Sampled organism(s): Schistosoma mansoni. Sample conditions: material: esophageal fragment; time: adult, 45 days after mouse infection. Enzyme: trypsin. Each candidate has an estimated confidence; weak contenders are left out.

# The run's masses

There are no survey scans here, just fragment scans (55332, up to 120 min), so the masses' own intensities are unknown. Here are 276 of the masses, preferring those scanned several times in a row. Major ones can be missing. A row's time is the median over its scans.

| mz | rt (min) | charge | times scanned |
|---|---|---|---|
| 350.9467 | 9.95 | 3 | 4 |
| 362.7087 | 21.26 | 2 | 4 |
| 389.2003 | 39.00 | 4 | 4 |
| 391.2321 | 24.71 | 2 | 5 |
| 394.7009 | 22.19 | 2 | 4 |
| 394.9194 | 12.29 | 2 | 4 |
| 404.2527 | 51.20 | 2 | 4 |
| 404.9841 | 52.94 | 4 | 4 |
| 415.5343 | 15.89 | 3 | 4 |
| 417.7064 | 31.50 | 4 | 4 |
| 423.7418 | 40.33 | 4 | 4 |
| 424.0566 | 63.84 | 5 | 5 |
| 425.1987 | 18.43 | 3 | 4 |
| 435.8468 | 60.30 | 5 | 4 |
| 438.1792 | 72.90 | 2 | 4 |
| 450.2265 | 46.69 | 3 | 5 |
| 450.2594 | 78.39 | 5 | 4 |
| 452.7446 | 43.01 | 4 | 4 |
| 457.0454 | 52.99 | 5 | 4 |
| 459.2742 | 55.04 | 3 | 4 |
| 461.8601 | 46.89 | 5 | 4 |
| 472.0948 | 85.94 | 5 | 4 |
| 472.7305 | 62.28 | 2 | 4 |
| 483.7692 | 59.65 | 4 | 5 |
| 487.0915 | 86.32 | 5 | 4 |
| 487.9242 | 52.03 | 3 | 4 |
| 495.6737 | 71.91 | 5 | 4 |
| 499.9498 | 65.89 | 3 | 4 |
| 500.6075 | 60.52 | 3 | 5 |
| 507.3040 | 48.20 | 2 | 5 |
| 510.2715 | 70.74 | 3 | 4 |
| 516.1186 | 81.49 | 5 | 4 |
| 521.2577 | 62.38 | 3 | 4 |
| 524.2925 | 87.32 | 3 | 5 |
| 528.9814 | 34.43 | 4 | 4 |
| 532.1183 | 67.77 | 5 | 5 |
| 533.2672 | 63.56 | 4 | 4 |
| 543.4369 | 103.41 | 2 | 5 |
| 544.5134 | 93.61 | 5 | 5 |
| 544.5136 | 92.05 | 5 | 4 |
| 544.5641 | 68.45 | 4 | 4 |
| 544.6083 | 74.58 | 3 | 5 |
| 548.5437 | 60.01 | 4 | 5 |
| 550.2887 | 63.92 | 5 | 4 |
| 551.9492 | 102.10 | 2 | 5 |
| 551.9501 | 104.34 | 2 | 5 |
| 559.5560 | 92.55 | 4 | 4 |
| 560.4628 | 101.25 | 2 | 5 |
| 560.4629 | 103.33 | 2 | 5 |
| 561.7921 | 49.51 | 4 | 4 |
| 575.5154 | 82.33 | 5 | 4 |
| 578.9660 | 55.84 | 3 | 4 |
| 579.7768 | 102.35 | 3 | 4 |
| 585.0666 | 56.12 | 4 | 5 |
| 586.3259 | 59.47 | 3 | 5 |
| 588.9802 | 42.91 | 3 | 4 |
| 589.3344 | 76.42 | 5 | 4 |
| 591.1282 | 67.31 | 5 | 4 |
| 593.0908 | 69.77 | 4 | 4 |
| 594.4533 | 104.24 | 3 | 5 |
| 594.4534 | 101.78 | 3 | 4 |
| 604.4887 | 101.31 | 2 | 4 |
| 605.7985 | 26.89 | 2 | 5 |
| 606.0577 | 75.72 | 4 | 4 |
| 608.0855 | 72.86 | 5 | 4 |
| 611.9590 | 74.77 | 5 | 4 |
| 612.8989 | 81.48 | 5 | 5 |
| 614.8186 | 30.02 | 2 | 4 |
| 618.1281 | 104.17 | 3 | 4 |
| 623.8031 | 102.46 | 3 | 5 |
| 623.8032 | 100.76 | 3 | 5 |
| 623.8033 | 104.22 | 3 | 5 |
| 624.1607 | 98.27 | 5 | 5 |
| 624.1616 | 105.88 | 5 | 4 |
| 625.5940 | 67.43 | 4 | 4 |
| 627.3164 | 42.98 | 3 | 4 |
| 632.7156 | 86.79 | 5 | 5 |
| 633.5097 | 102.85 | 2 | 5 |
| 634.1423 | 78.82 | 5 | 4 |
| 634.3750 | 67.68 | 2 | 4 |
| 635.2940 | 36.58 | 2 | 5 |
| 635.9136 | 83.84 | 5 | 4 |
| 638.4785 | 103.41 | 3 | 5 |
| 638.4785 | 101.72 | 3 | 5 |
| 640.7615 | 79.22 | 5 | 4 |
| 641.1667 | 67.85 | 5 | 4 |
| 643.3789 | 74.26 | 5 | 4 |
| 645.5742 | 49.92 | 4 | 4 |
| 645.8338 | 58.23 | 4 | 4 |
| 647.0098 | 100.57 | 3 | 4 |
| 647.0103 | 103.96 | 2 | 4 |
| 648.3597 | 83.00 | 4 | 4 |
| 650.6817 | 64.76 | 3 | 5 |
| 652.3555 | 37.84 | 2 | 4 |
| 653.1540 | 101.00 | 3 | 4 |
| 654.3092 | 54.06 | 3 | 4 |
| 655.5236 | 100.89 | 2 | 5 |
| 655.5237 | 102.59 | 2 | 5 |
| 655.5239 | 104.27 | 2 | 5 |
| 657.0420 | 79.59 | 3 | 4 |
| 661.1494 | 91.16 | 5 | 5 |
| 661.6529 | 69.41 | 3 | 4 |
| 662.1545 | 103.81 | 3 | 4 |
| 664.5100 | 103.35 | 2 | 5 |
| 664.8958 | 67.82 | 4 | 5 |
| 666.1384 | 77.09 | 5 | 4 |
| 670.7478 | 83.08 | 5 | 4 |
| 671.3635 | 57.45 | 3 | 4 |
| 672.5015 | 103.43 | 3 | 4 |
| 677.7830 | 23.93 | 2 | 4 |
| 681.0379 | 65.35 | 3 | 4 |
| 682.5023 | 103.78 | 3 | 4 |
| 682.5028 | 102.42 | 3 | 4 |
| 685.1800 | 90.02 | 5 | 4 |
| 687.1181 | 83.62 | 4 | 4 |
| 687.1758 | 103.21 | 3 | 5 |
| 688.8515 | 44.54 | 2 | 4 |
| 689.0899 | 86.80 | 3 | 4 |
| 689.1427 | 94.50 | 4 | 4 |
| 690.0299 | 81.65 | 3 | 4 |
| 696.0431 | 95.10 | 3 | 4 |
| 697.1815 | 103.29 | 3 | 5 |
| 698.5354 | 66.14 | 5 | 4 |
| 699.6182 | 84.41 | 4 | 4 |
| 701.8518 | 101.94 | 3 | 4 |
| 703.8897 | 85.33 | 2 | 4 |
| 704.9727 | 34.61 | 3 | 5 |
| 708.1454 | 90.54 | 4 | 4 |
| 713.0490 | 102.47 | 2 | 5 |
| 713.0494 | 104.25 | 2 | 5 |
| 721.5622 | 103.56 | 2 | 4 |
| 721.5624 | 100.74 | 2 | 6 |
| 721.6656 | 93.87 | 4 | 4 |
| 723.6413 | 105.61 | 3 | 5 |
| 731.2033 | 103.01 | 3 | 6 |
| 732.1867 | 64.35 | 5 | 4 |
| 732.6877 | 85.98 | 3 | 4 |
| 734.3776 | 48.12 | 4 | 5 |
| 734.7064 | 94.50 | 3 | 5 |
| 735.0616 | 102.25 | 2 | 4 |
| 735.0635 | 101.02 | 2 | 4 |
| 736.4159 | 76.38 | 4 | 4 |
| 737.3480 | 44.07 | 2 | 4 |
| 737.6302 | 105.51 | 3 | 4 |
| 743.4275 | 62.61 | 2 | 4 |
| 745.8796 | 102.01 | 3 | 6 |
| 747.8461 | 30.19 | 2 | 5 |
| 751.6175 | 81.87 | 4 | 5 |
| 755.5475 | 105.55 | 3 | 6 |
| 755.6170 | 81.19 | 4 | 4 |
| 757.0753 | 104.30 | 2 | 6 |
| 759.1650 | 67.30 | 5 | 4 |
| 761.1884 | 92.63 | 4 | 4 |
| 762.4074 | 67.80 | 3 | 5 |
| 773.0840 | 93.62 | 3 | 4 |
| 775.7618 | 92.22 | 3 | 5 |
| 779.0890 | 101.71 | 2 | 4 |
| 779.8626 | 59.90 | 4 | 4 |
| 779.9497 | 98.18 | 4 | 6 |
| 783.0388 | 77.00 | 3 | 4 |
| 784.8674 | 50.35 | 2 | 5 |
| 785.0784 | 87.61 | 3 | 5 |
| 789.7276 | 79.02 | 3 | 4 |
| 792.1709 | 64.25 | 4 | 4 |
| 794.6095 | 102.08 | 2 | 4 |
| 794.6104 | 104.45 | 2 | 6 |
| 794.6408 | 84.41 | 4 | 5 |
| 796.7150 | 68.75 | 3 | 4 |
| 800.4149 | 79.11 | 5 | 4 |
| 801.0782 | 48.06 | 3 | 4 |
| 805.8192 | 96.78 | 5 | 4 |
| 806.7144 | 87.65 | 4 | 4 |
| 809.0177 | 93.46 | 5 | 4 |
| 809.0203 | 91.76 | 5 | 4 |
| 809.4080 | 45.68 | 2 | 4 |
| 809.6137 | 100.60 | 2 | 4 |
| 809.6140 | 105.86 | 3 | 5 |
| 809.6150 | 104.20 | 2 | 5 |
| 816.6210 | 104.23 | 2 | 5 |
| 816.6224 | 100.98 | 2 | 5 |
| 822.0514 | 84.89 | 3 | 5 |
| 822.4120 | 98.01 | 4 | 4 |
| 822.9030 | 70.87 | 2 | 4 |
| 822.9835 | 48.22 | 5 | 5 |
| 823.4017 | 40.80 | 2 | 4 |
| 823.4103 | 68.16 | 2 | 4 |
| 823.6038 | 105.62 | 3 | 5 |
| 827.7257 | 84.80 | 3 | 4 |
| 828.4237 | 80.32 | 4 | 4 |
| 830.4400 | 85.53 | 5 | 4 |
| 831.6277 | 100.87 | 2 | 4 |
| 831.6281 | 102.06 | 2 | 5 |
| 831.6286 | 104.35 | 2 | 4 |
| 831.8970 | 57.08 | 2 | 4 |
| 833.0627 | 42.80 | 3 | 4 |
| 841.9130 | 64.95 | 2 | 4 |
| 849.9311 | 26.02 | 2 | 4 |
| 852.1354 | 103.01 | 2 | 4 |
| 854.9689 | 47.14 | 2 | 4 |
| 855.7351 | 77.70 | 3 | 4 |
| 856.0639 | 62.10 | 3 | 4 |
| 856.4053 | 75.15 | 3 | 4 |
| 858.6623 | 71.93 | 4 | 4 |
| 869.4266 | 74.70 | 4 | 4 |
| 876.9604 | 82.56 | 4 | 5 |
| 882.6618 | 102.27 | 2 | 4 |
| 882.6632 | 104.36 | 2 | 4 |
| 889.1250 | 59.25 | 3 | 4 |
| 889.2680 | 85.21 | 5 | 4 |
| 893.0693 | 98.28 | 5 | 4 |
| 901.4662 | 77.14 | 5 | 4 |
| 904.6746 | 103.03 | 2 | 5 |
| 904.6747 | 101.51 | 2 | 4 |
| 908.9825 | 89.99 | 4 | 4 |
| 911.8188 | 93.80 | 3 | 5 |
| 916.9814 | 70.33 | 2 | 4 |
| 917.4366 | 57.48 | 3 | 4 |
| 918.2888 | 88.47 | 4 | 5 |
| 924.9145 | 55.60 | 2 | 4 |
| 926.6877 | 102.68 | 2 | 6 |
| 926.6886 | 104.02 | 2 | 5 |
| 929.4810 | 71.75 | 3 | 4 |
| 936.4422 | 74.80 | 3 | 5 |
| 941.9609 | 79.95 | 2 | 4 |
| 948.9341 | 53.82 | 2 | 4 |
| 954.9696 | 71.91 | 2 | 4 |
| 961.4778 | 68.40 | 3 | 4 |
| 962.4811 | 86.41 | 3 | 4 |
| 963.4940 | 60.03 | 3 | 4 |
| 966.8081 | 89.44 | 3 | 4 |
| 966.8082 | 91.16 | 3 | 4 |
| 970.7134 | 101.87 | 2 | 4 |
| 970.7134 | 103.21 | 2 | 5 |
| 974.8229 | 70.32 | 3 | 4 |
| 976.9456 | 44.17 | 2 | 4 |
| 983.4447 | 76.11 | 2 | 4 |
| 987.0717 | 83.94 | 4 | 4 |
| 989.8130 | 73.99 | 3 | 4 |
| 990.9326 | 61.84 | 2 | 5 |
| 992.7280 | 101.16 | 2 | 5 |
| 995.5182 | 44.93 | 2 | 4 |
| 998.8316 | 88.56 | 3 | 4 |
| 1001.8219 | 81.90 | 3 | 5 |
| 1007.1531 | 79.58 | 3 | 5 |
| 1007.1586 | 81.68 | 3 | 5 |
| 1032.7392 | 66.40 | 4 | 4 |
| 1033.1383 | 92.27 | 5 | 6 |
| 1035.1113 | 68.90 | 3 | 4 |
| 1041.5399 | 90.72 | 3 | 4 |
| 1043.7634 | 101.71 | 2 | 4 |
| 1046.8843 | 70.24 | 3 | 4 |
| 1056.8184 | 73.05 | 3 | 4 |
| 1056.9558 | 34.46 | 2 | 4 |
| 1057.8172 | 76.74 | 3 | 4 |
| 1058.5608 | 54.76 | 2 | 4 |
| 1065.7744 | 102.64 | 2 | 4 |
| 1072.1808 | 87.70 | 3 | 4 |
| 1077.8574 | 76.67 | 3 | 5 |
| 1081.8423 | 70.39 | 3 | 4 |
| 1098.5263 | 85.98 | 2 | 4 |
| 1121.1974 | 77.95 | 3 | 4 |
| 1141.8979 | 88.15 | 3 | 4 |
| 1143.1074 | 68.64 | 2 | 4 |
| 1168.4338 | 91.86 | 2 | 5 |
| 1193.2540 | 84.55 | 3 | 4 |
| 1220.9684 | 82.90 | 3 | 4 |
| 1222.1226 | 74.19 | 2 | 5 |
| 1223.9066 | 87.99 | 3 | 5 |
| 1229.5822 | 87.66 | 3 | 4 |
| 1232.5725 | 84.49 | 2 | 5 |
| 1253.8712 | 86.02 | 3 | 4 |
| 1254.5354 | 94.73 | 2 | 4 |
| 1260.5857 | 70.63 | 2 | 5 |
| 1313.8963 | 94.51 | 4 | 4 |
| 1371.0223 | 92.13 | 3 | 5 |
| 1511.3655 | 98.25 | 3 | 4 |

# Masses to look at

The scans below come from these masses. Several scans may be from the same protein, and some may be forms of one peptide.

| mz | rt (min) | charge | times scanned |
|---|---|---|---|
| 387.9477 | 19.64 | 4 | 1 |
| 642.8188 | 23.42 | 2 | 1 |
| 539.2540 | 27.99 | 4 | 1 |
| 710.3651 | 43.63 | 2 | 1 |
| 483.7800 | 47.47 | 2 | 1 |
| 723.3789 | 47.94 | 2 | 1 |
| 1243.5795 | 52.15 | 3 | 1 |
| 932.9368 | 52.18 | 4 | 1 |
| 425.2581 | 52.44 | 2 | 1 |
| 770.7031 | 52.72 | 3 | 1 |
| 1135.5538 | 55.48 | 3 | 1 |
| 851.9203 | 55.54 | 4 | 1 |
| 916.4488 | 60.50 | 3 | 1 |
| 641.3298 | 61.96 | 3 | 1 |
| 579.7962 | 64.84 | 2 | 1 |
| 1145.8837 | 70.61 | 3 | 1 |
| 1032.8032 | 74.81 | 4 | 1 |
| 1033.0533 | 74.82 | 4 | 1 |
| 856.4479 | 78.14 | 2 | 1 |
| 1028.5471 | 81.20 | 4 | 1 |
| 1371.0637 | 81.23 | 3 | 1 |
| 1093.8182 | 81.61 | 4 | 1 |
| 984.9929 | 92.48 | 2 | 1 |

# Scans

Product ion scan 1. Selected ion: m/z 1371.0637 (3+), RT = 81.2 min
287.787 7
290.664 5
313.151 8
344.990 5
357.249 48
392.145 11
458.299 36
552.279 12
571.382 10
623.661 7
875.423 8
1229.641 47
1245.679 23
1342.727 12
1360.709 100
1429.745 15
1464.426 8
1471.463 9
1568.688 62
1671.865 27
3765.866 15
Possible identities:
- [-17.0265]-QKPNTPLEQIIDPINSQSINLINQSINQQSNSTILPK, probability 90%
Source protein: Large ribosomal subunit protein eL6 (A0A5K4FBP0)
Assigned peaks:
313.151	int(PNT)
357.249	y3
552.279	b5
571.382	y5
1229.641	y11
1245.679	b11
1342.727	y12
1360.709	b12
1429.745	y13
1671.865	y15

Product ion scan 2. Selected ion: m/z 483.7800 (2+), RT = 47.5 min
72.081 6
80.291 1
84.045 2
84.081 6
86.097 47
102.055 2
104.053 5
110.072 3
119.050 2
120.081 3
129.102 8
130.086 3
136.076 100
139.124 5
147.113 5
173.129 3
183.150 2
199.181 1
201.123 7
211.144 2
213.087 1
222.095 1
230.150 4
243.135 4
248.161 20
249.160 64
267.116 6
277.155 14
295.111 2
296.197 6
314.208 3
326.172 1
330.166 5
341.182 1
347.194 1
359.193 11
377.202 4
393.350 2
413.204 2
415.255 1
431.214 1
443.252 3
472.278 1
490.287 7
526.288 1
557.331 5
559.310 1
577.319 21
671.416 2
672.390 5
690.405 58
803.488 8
Possible identities:
- YLLSLETK, probability 99%
Source protein: Large ribosomal subunit protein eL6 (A0A5K4FBP0)
Assigned peaks:
84.045	imm(E-H2O)
84.081	imm(K-NH3)
86.097	imm(L/I)
102.055	imm(E)
129.102	y1-H2O
130.086	y1-NH3
136.076	imm(Y)
147.113	y1
173.129	int(LS-CO)
201.123	int(LS)
230.150	y2-H2O
243.135	int(LE)
248.161	y2
249.160	a2
277.155	b2
296.197	int(LLS-H2O)
314.208	int(LLS)
330.166	int(SLE)
359.193	y3-H2O
377.202	y3
431.214	int(SLET)
443.252	int(LSLE)
472.278	y4-H2O
490.287	y4
559.310	y5-H2O
577.319	y5
672.390	y6-H2O
690.405	y6
803.488	y7

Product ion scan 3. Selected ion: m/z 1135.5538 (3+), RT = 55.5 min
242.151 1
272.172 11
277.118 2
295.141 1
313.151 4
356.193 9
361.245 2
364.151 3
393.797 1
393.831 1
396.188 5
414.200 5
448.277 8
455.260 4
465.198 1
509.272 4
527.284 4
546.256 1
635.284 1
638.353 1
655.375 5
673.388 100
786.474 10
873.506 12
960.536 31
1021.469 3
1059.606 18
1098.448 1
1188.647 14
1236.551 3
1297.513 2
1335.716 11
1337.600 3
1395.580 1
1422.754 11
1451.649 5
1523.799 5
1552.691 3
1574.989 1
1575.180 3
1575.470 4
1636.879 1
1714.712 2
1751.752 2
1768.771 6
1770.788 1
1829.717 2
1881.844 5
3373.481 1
Possible identities:
- NIQVADNHENTTNTSELTSFEVSSIPQSTIK, probability 99%
Source protein: Large ribosomal subunit protein eL6 (A0A5K4FBP0)
Assigned peaks:
242.151	int(IQ)
277.118	int(FE)
295.141	int(PQS-H2O)
313.151	int(PQS)
356.193	b3
361.245	y3
364.151	int(SFE)
414.200	int(QVAD)
448.277	y4
455.260	b4
465.198	int(TSFE)
509.272	b5-NH3
527.284	int(PQSTI)
655.375	y6-H2O
673.388	y6
786.474	y7
873.506	y8
960.536	y9
1021.469	b9
1059.606	y10
1188.647	y11
1236.551	b11
1335.716	y12
1337.600	b12
1422.754	y13
1451.649	b13
1523.799	y14
1552.691	b14
1636.879	y15
1751.752	b16-NH3
1768.771	b16
1881.844	b17

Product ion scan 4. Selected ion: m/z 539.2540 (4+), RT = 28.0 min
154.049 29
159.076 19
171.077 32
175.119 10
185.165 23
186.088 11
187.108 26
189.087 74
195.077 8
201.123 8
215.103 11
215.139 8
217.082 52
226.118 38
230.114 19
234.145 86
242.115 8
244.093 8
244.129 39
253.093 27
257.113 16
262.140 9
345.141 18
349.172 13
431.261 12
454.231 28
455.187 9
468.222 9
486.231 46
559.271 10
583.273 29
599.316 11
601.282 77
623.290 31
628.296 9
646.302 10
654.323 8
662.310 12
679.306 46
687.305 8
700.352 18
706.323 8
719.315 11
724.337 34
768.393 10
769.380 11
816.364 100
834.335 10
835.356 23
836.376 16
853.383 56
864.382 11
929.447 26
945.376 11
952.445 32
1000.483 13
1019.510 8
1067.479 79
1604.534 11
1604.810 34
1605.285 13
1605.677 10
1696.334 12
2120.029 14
Possible identities:
- [+42.0106]-VDKSEVSATQDVETHHDSK, probability 99%
Source protein: Alpha-taxilin (A0A5K4FFQ3)
Assigned peaks:
159.076	int(SA)
187.108	int(VS)
189.087	int(SE-CO)
215.103	int(DV)
217.082	int(SE)
230.114	int(TQ)
234.145	y2
242.115	y6^3+
244.093	int(QD)
244.129	int(DK)
253.093	int(HD)
257.113	b2
345.141	int(TQD)
349.172	y3
454.231	b4-H2O
468.222	y4-H2O
486.231	y4
583.273	b5-H2O
601.282	b5
623.290	y5
700.352	b6
706.323	y6-H2O
719.315	y13-NH3^2+
724.337	y6
769.380	b7-H2O
853.383	y7
952.445	y8
1067.479	y9

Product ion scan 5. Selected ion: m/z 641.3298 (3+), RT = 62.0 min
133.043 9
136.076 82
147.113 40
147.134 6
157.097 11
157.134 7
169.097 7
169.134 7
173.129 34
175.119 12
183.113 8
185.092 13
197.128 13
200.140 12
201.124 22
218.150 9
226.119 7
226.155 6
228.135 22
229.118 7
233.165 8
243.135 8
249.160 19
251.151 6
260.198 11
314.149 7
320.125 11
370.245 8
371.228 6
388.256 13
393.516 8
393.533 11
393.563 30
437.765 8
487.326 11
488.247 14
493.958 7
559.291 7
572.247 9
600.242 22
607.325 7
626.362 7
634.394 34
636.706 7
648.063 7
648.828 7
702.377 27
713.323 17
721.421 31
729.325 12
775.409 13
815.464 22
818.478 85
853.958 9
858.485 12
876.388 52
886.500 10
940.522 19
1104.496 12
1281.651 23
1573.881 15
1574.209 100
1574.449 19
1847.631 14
Possible identities:
- FGEEHLYIDPSFVQIK, probability 99%
Source protein: Transport and Golgi organization protein 1 (A0A3Q0KDP6)
Assigned peaks:
136.076	imm(Y)
147.113	y1
260.198	y2
370.245	y3-H2O
371.228	y3-NH3
388.256	y3
487.326	y4
559.291	int(PSFVQ)
572.247	a5
600.242	b5
634.394	y5
713.323	b6
721.421	y6
818.478	y7
876.388	b7
1104.496	b9

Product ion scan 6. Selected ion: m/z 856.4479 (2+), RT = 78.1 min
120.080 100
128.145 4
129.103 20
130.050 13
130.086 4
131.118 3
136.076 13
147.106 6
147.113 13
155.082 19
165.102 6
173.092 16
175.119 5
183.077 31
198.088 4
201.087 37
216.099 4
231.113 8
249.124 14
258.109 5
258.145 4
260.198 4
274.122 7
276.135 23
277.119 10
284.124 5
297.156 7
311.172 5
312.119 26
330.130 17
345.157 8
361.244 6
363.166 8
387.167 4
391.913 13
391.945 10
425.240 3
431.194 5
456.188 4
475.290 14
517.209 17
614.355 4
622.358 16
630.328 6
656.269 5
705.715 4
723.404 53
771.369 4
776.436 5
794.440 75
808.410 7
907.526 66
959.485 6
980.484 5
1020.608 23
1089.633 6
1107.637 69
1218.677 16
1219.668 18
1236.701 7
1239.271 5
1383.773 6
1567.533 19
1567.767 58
Possible identities:
- EAEFQSLLATFNTLK, probability 99%
Source protein: Transport and Golgi organization protein 1 (A0A3Q0KDP6)
Assigned peaks:
120.080	imm(F)
129.103	y1-H2O
130.086	y1-NH3
147.113	y1
173.092	a2
183.077	b2-H2O
198.088	int(QS-H2O)
201.087	b2
216.099	int(QS)
231.113	int(TF-H2O)
249.124	int(TF)
260.198	y2
276.135	int(FQ)
277.119	int(EF)
312.119	b3-H2O
330.130	b3
345.157	int(FQS-H2O)
361.244	y3
363.166	int(FQS)
475.290	y4
622.358	y5
723.404	y6
776.436	y7-H2O
794.440	y7
907.526	y8
1020.608	y9
1089.633	y10-H2O
1107.637	y10
1218.677	y11-NH3

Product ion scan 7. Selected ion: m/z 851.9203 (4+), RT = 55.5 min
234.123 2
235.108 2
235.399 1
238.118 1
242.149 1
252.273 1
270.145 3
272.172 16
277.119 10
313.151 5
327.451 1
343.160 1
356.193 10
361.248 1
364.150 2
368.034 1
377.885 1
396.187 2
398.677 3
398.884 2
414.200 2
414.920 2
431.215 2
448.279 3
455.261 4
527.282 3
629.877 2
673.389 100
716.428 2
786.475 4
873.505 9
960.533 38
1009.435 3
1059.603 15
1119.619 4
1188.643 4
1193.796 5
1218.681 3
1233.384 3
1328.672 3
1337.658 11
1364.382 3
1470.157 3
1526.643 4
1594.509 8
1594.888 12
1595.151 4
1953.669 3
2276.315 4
The same neutral mass as scan 3, at another charge and at about the same time. Shared peaks include that scan's y3, y4, y6, y7, y8, y9, y10 and y11.
Possible identities:
- NIQVADNHENTTNTSELTSFEVSSIPQSTIK, probability 90%
Source protein: Large ribosomal subunit protein eL6 (A0A5K4FBP0)
Assigned peaks:
235.108	int(SF)
242.149	int(IQ)
277.119	int(FE)
313.151	int(PQS)
356.193	b3
361.248	y3
364.150	int(SFE)
414.200	int(QVAD)
431.215	int(TSEL)
448.279	y4
455.261	b4
527.282	int(PQSTI)
673.389	y6
786.475	y7
873.505	y8
960.533	y9
1059.603	y10
1188.643	y11

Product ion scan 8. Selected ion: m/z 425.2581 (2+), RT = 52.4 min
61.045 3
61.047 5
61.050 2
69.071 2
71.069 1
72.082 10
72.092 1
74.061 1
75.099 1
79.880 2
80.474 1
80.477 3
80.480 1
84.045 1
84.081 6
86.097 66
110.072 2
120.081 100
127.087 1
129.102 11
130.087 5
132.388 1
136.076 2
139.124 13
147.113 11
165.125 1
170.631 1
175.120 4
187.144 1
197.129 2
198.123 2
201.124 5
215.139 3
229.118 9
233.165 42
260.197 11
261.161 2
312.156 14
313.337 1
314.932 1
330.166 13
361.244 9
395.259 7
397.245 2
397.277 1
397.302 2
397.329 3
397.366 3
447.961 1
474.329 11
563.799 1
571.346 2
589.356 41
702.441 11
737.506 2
Possible identities:
- FIDLTLK, probability 99%
Source protein: Alpha-taxilin (A0A5K4FFQ3)
Assigned peaks:
74.061	imm(T)
84.081	imm(K-NH3)
86.097	imm(L/I)
120.081	imm(F)
129.102	y1-H2O
130.087	y1-NH3
147.113	y1
187.144	int(LT-CO)
197.129	int(LT-H2O)
201.124	int(ID-CO)
215.139	int(LT)
229.118	int(ID)
233.165	a2
260.197	y2
261.161	b2
312.156	int(DLT-H2O)
330.166	int(DLT)
361.244	y3
474.329	y4
571.346	y5-H2O
589.356	y5
702.441	y6

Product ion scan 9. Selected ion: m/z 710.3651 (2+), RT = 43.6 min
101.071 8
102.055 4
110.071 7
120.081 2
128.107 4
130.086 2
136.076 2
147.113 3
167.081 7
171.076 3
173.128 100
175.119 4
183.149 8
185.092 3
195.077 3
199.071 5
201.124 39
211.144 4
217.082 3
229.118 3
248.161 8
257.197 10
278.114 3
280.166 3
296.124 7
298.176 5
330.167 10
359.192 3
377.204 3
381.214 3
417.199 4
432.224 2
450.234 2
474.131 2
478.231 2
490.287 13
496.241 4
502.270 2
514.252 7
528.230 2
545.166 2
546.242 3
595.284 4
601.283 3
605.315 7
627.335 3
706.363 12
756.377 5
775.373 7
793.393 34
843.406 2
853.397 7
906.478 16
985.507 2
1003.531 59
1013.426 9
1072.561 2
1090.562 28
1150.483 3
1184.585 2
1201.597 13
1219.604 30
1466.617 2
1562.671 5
Possible identities:
- TVESPLSTDLETK, probability 99%
Source protein: Large ribosomal subunit protein eL6 (A0A5K4FBP0)
Assigned peaks:
102.055	imm(E)
130.086	y1-NH3
147.113	y1
167.081	int(SP-H2O)
173.128	a2
183.149	int(PL-CO)
185.092	int(SP)
199.071	int(ES-H2O)
201.124	b2
211.144	int(PL)
217.082	int(ES)
229.118	int(VE)
248.161	y2
280.166	int(SPL-H2O)
298.176	int(SPL)
330.167	b3
359.192	y3-H2O
377.204	y3
417.199	b4
490.287	y4
496.241	b5-H2O
502.270	y9^2+
514.252	b5
605.315	y5
627.335	b6
706.363	y6
793.393	y7
906.478	y8
1003.531	y9
1072.561	y10-H2O
1090.562	y10
1201.597	y11-H2O
1219.604	y11

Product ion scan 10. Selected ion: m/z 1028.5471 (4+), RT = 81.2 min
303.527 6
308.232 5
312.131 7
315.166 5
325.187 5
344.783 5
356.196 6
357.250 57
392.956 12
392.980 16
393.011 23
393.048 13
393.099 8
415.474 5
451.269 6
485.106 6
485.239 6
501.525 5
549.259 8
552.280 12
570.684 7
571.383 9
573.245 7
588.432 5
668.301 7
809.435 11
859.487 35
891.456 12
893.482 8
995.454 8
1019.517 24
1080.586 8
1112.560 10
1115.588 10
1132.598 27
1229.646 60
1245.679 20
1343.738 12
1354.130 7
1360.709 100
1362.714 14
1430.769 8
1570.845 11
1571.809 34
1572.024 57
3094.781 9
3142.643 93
The same neutral mass as scan 1, at another charge and at about the same time. Recurring here: that scan's b5, b11, b12, y3, y5 and y11.
Possible identities:
- [-17.0265]-QKPNTPLEQIIDPINSQSINLINQSINQQSNSTILPK, probability 90%
Source protein: Large ribosomal subunit protein eL6 (A0A5K4FBP0)
Assigned peaks:
315.166	int(INS)
325.187	int(PIN)
357.250	y3
552.280	b5
571.383	y5
859.487	y8
891.456	b8
1019.517	b9
1132.598	b10
1229.646	y11
1245.679	b11
1360.709	b12
1570.845	b14

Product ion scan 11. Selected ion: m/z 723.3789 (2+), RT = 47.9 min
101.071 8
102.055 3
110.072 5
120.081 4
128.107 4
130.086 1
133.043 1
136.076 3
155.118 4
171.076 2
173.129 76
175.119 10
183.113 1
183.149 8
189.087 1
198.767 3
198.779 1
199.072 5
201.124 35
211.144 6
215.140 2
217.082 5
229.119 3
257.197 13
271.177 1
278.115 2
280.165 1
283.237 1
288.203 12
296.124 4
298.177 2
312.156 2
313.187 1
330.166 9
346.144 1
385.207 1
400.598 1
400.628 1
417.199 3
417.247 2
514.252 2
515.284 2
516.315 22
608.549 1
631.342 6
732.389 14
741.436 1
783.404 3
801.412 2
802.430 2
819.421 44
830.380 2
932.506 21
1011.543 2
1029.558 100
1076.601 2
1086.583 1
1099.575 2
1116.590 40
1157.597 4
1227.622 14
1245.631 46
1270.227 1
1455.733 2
Possible identities:
- TVESPLSTDVEIR, probability 99%
Source protein: Large ribosomal subunit protein eL6 (A0A5K4FBP0)
Assigned peaks:
102.055	imm(E)
171.076	int(ST-H2O)
173.129	a2
175.119	y1
183.113	b2-H2O
183.149	int(PL-CO)
189.087	int(ST)
199.072	int(ES-H2O)
201.124	b2
211.144	int(PL)
217.082	int(ES)
229.119	int(VE)
271.177	y2-NH3
280.165	int(SPL-H2O)
288.203	y2
298.177	int(SPL)
312.156	b3-H2O
330.166	b3
385.207	int(SPLS)
417.199	b4
417.247	y3
514.252	b5
515.284	y9^2+
516.315	y4
631.342	y5
732.389	y6
801.412	y7-H2O
819.421	y7
932.506	y8
1011.543	y9-H2O
1029.558	y9
1116.590	y10
1227.622	y11-H2O
1245.631	y11

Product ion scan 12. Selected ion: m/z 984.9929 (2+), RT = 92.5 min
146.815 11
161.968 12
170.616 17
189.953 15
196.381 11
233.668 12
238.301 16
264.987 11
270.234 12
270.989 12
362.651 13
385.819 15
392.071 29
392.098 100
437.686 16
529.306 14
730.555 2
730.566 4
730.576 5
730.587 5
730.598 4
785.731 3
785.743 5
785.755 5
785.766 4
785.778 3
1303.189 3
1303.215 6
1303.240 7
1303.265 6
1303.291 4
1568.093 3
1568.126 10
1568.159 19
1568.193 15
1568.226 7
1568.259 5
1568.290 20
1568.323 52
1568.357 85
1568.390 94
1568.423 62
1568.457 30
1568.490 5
Possible identities: unassigned

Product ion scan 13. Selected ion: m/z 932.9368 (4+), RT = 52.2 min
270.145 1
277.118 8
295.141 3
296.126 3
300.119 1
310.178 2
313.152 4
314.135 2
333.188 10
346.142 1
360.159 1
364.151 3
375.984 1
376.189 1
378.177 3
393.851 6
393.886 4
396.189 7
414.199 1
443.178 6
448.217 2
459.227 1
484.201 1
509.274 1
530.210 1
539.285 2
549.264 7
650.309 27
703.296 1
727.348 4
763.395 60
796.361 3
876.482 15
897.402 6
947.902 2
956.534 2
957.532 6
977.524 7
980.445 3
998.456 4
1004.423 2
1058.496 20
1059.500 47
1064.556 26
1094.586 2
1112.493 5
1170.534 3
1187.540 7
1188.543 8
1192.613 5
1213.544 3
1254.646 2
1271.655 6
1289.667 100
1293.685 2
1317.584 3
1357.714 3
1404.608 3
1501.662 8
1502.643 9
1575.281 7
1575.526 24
Possible identities:
- TVESHQNTTNTC[+57.0215]ESTSFEVSSIPQSTIITTDASR, probability 90%
Source protein: Large ribosomal subunit protein eL6 (A0A5K4FBP0)
Assigned peaks:
295.141	int(PQS-H2O)
313.152	int(PQS)
333.188	y3
376.189	int(FEV)
414.199	int(PQST)
448.217	y4
549.264	y5
650.309	y6
763.395	y7
796.361	b7
876.482	y8
897.402	b8
977.524	y9
980.445	b9-H2O
998.456	b9
1064.556	y10
1112.493	b10
1192.613	y11
1213.544	b11
1271.655	y12-H2O
1289.667	y12
Probably co-isolated: EFSPSEEPSFGMTQYK (2+), giving b2 277.118, y2 310.178, b3 364.151, y4 539.285, y6 727.348, y9 1058.496, y10 1187.540

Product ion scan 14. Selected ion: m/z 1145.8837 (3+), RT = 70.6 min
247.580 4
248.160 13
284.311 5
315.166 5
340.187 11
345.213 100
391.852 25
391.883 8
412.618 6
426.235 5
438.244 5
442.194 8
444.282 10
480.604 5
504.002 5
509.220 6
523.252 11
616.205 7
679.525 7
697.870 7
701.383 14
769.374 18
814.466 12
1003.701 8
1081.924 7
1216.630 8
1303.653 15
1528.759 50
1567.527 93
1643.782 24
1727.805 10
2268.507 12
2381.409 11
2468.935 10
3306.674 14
Possible identities:
- INISC[+57.0215]SDTTFPELNSIDPQSEC[+57.0215]IIEQVPTK, probability 90%
Source protein: Large ribosomal subunit protein eL6 (A0A5K4FBP0)
Assigned peaks:
248.160	y2
315.166	int(NIS)
340.187	int(PEL)
345.213	y3
426.235	int(QVPT)
442.194	int(PQSE)
444.282	y4
701.383	y6
814.466	y7
1216.630	y10
1303.653	y11
1528.759	y13
1643.782	y14

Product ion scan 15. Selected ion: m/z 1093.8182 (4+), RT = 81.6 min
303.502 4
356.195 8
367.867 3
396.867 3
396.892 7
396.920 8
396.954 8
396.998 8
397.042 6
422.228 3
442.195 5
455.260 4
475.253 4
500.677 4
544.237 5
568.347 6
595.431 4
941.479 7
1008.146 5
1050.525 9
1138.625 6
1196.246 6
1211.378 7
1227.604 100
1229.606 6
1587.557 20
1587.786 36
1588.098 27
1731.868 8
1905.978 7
Possible identities:
- QNIVILEVNNPSEQILNESQIIISNDNIPTTELTYTSSK, probability 60%
Source protein: Large ribosomal subunit protein eL6 (A0A5K4FBP0), if the peptide is right
Assigned peaks:
356.195	b3
422.228	y4
442.195	int(PSEQ)
455.260	b4
568.347	b5
1227.604	y11

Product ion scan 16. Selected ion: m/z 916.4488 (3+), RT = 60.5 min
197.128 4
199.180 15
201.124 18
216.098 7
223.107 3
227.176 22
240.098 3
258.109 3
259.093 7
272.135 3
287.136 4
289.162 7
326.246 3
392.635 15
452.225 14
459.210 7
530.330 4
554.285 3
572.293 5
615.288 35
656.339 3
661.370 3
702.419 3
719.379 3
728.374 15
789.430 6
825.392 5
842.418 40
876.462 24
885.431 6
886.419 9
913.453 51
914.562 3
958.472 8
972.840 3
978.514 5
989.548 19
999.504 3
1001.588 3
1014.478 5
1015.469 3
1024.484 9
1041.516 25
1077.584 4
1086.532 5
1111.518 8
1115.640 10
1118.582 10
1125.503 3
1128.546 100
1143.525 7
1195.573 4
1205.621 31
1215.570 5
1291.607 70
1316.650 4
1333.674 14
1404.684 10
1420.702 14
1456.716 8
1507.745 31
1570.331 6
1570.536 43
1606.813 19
Possible identities:
- SIEELKEEQEQLYSQANLYYNR, probability 99%
Source protein: Transport and Golgi organization protein 1 (A0A3Q0KDP6)
Assigned peaks:
201.124	b2
216.098	int(SQ)
240.098	int(EQ-H2O)
258.109	int(EQ)
259.093	int(EE)
272.135	y2-NH3
287.136	int(SQA)
289.162	y2
452.225	y3
459.210	b4
554.285	b5-H2O
572.293	b5
615.288	y4
728.374	y5
825.392	y6-NH3
842.418	y6
886.419	y14-H2O^2+
913.453	y7
958.472	b8
1015.469	y16-H2O^2+
1041.516	y8
1086.532	b9
1111.518	y9-NH3
1128.546	y9
1215.570	b10
1291.607	y10
1404.684	y11
1456.716	b12

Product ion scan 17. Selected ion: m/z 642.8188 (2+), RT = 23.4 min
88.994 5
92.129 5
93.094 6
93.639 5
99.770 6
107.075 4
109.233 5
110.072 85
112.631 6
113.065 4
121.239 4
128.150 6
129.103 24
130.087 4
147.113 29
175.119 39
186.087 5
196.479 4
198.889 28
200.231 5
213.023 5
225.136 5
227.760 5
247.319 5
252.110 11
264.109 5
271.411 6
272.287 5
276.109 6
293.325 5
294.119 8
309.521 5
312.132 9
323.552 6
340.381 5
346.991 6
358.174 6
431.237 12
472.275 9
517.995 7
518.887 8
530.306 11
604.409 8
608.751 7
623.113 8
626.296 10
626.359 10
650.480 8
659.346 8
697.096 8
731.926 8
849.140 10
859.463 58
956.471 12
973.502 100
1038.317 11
Possible identities:
- SSHNSLEQNLR, probability 99%
Source protein: Transport and Golgi organization protein 1 (A0A3Q0KDP6)
Assigned peaks:
110.072	imm(H)
175.119	y1
252.110	int(HN)
294.119	b3-H2O
312.132	b3
530.306	y4
626.296	b6
659.346	y5
859.463	y7
956.471	y8-NH3
973.502	y8

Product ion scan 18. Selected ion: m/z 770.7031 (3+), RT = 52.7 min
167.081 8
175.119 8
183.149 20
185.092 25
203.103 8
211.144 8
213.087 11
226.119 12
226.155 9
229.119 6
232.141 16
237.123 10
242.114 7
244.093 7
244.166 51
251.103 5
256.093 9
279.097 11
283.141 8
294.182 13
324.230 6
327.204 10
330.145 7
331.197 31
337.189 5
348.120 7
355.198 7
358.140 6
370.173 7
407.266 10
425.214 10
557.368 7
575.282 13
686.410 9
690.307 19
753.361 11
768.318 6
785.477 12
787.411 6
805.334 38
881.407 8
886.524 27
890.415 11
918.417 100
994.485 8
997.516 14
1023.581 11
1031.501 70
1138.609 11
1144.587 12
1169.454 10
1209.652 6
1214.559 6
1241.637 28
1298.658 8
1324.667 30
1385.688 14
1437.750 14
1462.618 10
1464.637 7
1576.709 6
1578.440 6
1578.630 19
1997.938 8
Possible identities:
- SPQGMNEEIDADHTVELLSPK, probability 99%
Source protein: Large ribosomal subunit protein eL6 (A0A5K4FBP0)
Assigned peaks:
167.081	b2-H2O
185.092	b2
226.155	y2-H2O
244.166	y2
283.141	int(PQG)
331.197	y3
370.173	b4
557.368	y5
686.410	y6
785.477	y7
886.524	y8
1023.581	y9
1138.609	y10
1209.652	y11
1324.667	y12
1437.750	y13
1997.938	y18
Probably co-isolated: ETYDSAVEEGHTAILAEQDEHC[+57.0215]ADLFK (4+), giving y2 294.182, y3 407.266, y6 753.361, y7 890.415, y12 1462.618

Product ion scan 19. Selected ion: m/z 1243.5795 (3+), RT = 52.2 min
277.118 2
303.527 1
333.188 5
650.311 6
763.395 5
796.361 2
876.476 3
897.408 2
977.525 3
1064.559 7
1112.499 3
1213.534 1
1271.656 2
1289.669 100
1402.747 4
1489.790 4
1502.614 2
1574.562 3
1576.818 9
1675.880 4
Same neutral mass as scan 13, at another charge and at about the same time. The peaks in common include scan 13's b11, y3, y6, y7, y8, y9, y10 and y12.
Possible identities:
- TVESHQNTTNTC[+57.0215]ESTSFEVSSIPQSTIITTDASR, probability 90%
Source protein: Large ribosomal subunit protein eL6 (A0A5K4FBP0)
Assigned peaks:
277.118	int(FE)
333.188	y3
650.311	y6
763.395	y7
796.361	b7
876.476	y8
897.408	b8
977.525	y9
1064.559	y10
1112.499	b10
1213.534	b11
1271.656	y12-H2O
1289.669	y12
1402.747	y13
1489.790	y14
1502.614	b13
1576.818	y15
1675.880	y16

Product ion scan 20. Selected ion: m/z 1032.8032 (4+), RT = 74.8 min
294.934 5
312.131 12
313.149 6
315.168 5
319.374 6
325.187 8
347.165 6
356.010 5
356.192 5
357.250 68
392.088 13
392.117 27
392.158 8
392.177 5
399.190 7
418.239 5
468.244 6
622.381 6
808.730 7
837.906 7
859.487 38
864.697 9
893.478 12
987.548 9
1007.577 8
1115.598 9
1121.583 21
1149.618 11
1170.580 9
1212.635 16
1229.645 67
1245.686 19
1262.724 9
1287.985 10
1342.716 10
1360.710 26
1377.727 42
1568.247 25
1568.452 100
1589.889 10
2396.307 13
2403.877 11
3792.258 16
Against scan 1, this peptide measures about 17.01 Da heavier. Shared peaks include that scan's y3, y11 and y12. Shifted by that mass: that scan's b12 to 1377.727.
Possible identities:
- QKPNTPLEQIIDPINSQSINLINQSINQQSNSTILPK, probability 90%
Source protein: Large ribosomal subunit protein eL6 (A0A5K4FBP0)
Assigned peaks:
313.149	int(PNT)
315.168	int(INS)
325.187	int(PIN)
356.192	int(INQ)
357.250	y3
468.244	int(PLEQ)
859.487	y8
987.548	y9
1115.598	y10
1149.618	b10
1212.635	y11-NH3
1229.645	y11
1245.686	b11-NH3
1262.724	b11
1342.716	y12
1360.710	b12-NH3
1377.727	b12

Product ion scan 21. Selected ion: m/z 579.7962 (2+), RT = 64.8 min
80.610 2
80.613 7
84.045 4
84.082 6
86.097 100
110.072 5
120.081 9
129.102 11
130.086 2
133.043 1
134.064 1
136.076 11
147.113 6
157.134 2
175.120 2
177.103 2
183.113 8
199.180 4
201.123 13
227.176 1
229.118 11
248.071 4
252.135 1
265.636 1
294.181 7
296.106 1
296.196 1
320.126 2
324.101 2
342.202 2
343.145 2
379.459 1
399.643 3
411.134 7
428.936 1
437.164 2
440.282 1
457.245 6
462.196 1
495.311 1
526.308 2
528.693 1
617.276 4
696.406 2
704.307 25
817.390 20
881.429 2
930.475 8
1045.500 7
Possible identities:
- LDILSC[+57.0215]YFK, probability 99%
Source protein: Transport and Golgi organization protein 1 (A0A3Q0KDP6)
Assigned peaks:
84.082	imm(K-NH3)
86.097	imm(L/I)
120.081	imm(F)
129.102	y1-H2O
130.086	y1-NH3
133.043	imm(C(cam))
136.076	imm(Y)
147.113	y1
199.180	int(IL-CO)
201.123	a2
227.176	int(IL)
229.118	b2
248.071	int(SC[+57.0215])
294.181	y2
296.106	int(C[+57.0215]Y-CO)
324.101	int(C[+57.0215]Y)
342.202	b3
411.134	int(SC[+57.0215]Y)
457.245	y3
617.276	y4
704.307	y5
817.390	y6
930.475	y7
1045.500	y8

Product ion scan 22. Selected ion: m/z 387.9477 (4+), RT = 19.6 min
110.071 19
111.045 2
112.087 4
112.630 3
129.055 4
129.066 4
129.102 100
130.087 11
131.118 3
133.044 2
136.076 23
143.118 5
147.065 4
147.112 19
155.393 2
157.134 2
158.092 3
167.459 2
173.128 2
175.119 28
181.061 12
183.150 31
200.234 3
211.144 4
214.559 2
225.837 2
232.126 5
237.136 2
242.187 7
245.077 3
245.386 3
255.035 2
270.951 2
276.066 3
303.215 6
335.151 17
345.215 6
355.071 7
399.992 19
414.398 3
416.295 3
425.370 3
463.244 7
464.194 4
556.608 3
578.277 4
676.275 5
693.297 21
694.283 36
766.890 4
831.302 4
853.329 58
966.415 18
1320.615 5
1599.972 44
Possible identities:
- LKDEQIKTEEC[+57.0215]R, probability 90%
Source protein: Transport and Golgi organization protein 1 (A0A3Q0KDP6)
Assigned peaks:
112.087	imm(R-NH3)
133.044	imm(C(cam))
158.092	y1-NH3
175.119	y1
242.187	b2
335.151	y2
464.194	y3
676.275	y5-H2O
694.283	y5

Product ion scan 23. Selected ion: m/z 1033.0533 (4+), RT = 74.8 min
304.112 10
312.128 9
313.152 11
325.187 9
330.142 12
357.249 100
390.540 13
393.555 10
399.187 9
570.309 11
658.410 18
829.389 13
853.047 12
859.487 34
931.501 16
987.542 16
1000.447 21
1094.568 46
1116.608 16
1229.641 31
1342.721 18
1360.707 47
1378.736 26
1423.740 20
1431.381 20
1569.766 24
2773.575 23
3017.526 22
Possible identities:
- QKPN[+0.9840]TPLEQIIDPINSQSINLINQSINQQSNSTILPK, probability 30%
- Q[+0.9840]KPNTPLEQIIDPINSQSINLINQSINQQSNSTILPK, probability 10%
- QKPNTPLEQ[+0.9840]IIDPINSQSINLINQSINQQSNSTILPK, probability 5%
- QKPNTPLEQIIDPINSQSINLINQSINQQSNSTILPK with an M+1 precursor, probability 5%
Deamidation and a 13C precursor both add about 1 Da.
Source protein: Large ribosomal subunit protein eL6 (A0A5K4FBP0), if the peptide is right
Assigned peaks (first sequence):
312.128	int(NSQ-H2O)
325.187	int(PIN)
330.142	int(NSQ)
357.249	y3
658.410	y6
859.487	y8
987.542	y9
1229.641	y11
1342.721	y12
1360.707	b12-H2O
1378.736	b12

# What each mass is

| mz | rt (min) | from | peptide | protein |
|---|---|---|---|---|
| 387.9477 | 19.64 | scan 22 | LKDEQIKTEEC[+57.0215]R | Transport and Golgi organization protein 1 (A0A3Q0KDP6) |
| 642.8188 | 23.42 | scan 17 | SSHNSLEQNLR | Transport and Golgi organization protein 1 (A0A3Q0KDP6) |
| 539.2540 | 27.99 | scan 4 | [+42.0106]-VDKSEVSATQDVETHHDSK | Alpha-taxilin (A0A5K4FFQ3) |
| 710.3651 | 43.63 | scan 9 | TVESPLSTDLETK | Large ribosomal subunit protein eL6 (A0A5K4FBP0) |
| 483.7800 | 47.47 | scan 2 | YLLSLETK | Large ribosomal subunit protein eL6 (A0A5K4FBP0) |
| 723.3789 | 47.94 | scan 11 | TVESPLSTDVEIR | Large ribosomal subunit protein eL6 (A0A5K4FBP0) |
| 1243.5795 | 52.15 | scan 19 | TVESHQNTTNTC[+57.0215]ESTSFEVSSIPQSTIITTDASR | Large ribosomal subunit protein eL6 (A0A5K4FBP0) |
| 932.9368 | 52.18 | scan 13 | TVESHQNTTNTC[+57.0215]ESTSFEVSSIPQSTIITTDASR | Large ribosomal subunit protein eL6 (A0A5K4FBP0) |
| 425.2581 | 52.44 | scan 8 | FIDLTLK | Alpha-taxilin (A0A5K4FFQ3) |
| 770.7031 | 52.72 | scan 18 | SPQGMNEEIDADHTVELLSPK | Large ribosomal subunit protein eL6 (A0A5K4FBP0) |
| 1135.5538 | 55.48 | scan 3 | NIQVADNHENTTNTSELTSFEVSSIPQSTIK | Large ribosomal subunit protein eL6 (A0A5K4FBP0) |
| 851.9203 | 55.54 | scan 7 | NIQVADNHENTTNTSELTSFEVSSIPQSTIK | Large ribosomal subunit protein eL6 (A0A5K4FBP0) |
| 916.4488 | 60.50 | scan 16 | SIEELKEEQEQLYSQANLYYNR | Transport and Golgi organization protein 1 (A0A3Q0KDP6) |
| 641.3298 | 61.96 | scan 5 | FGEEHLYIDPSFVQIK | Transport and Golgi organization protein 1 (A0A3Q0KDP6) |
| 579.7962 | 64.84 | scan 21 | LDILSC[+57.0215]YFK | Transport and Golgi organization protein 1 (A0A3Q0KDP6) |
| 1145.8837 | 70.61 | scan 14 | INISC[+57.0215]SDTTFPELNSIDPQSEC[+57.0215]IIEQVPTK | Large ribosomal subunit protein eL6 (A0A5K4FBP0) |
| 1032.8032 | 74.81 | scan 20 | QKPNTPLEQIIDPINSQSINLINQSINQQSNSTILPK | Large ribosomal subunit protein eL6 (A0A5K4FBP0) |
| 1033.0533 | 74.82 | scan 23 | QKPN[+0.9840]TPLEQIIDPINSQSINLINQSINQQSNSTILPK (only a guess) | Large ribosomal subunit protein eL6 (A0A5K4FBP0), if the peptide is right |
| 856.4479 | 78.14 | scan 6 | EAEFQSLLATFNTLK | Transport and Golgi organization protein 1 (A0A3Q0KDP6) |
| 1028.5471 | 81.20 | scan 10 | [-17.0265]-QKPNTPLEQIIDPINSQSINLINQSINQQSNSTILPK | Large ribosomal subunit protein eL6 (A0A5K4FBP0) |
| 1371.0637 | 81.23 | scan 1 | [-17.0265]-QKPNTPLEQIIDPINSQSINLINQSINQQSNSTILPK | Large ribosomal subunit protein eL6 (A0A5K4FBP0) |
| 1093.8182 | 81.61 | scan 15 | QNIVILEVNNPSEQILNESQIIISNDNIPTTELTYTSSK (uncertain) | Large ribosomal subunit protein eL6 (A0A5K4FBP0), if the peptide is right |
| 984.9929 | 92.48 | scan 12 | unlabelled | - |

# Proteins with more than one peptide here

- Scans 1, 2, 3, 7, 9, 10, 11, 13, 14, 18, 19 and 20: 8 peptides of Large ribosomal subunit protein eL6 (A0A5K4FBP0). These scans cover residues 301-308, 533-569, 603-623, 689-718, 846-892, 952-964 and 987-1017 of its 1431 residues. Scans 15 and 23 may belong here too.
- Scans 4 and 8: 2 peptides of Alpha-taxilin (A0A5K4FFQ3). These scans cover residues 2-20 and 28-34 of its 497 residues.
- Scans 5, 6, 16, 17, 21 and 22: 6 peptides of Transport and Golgi organization protein 1 (A0A3Q0KDP6). These scans cover residues 85-100, 914-924, 969-990, 1016-1030, 1117-1128 and 1171-1179 of its 1424 residues.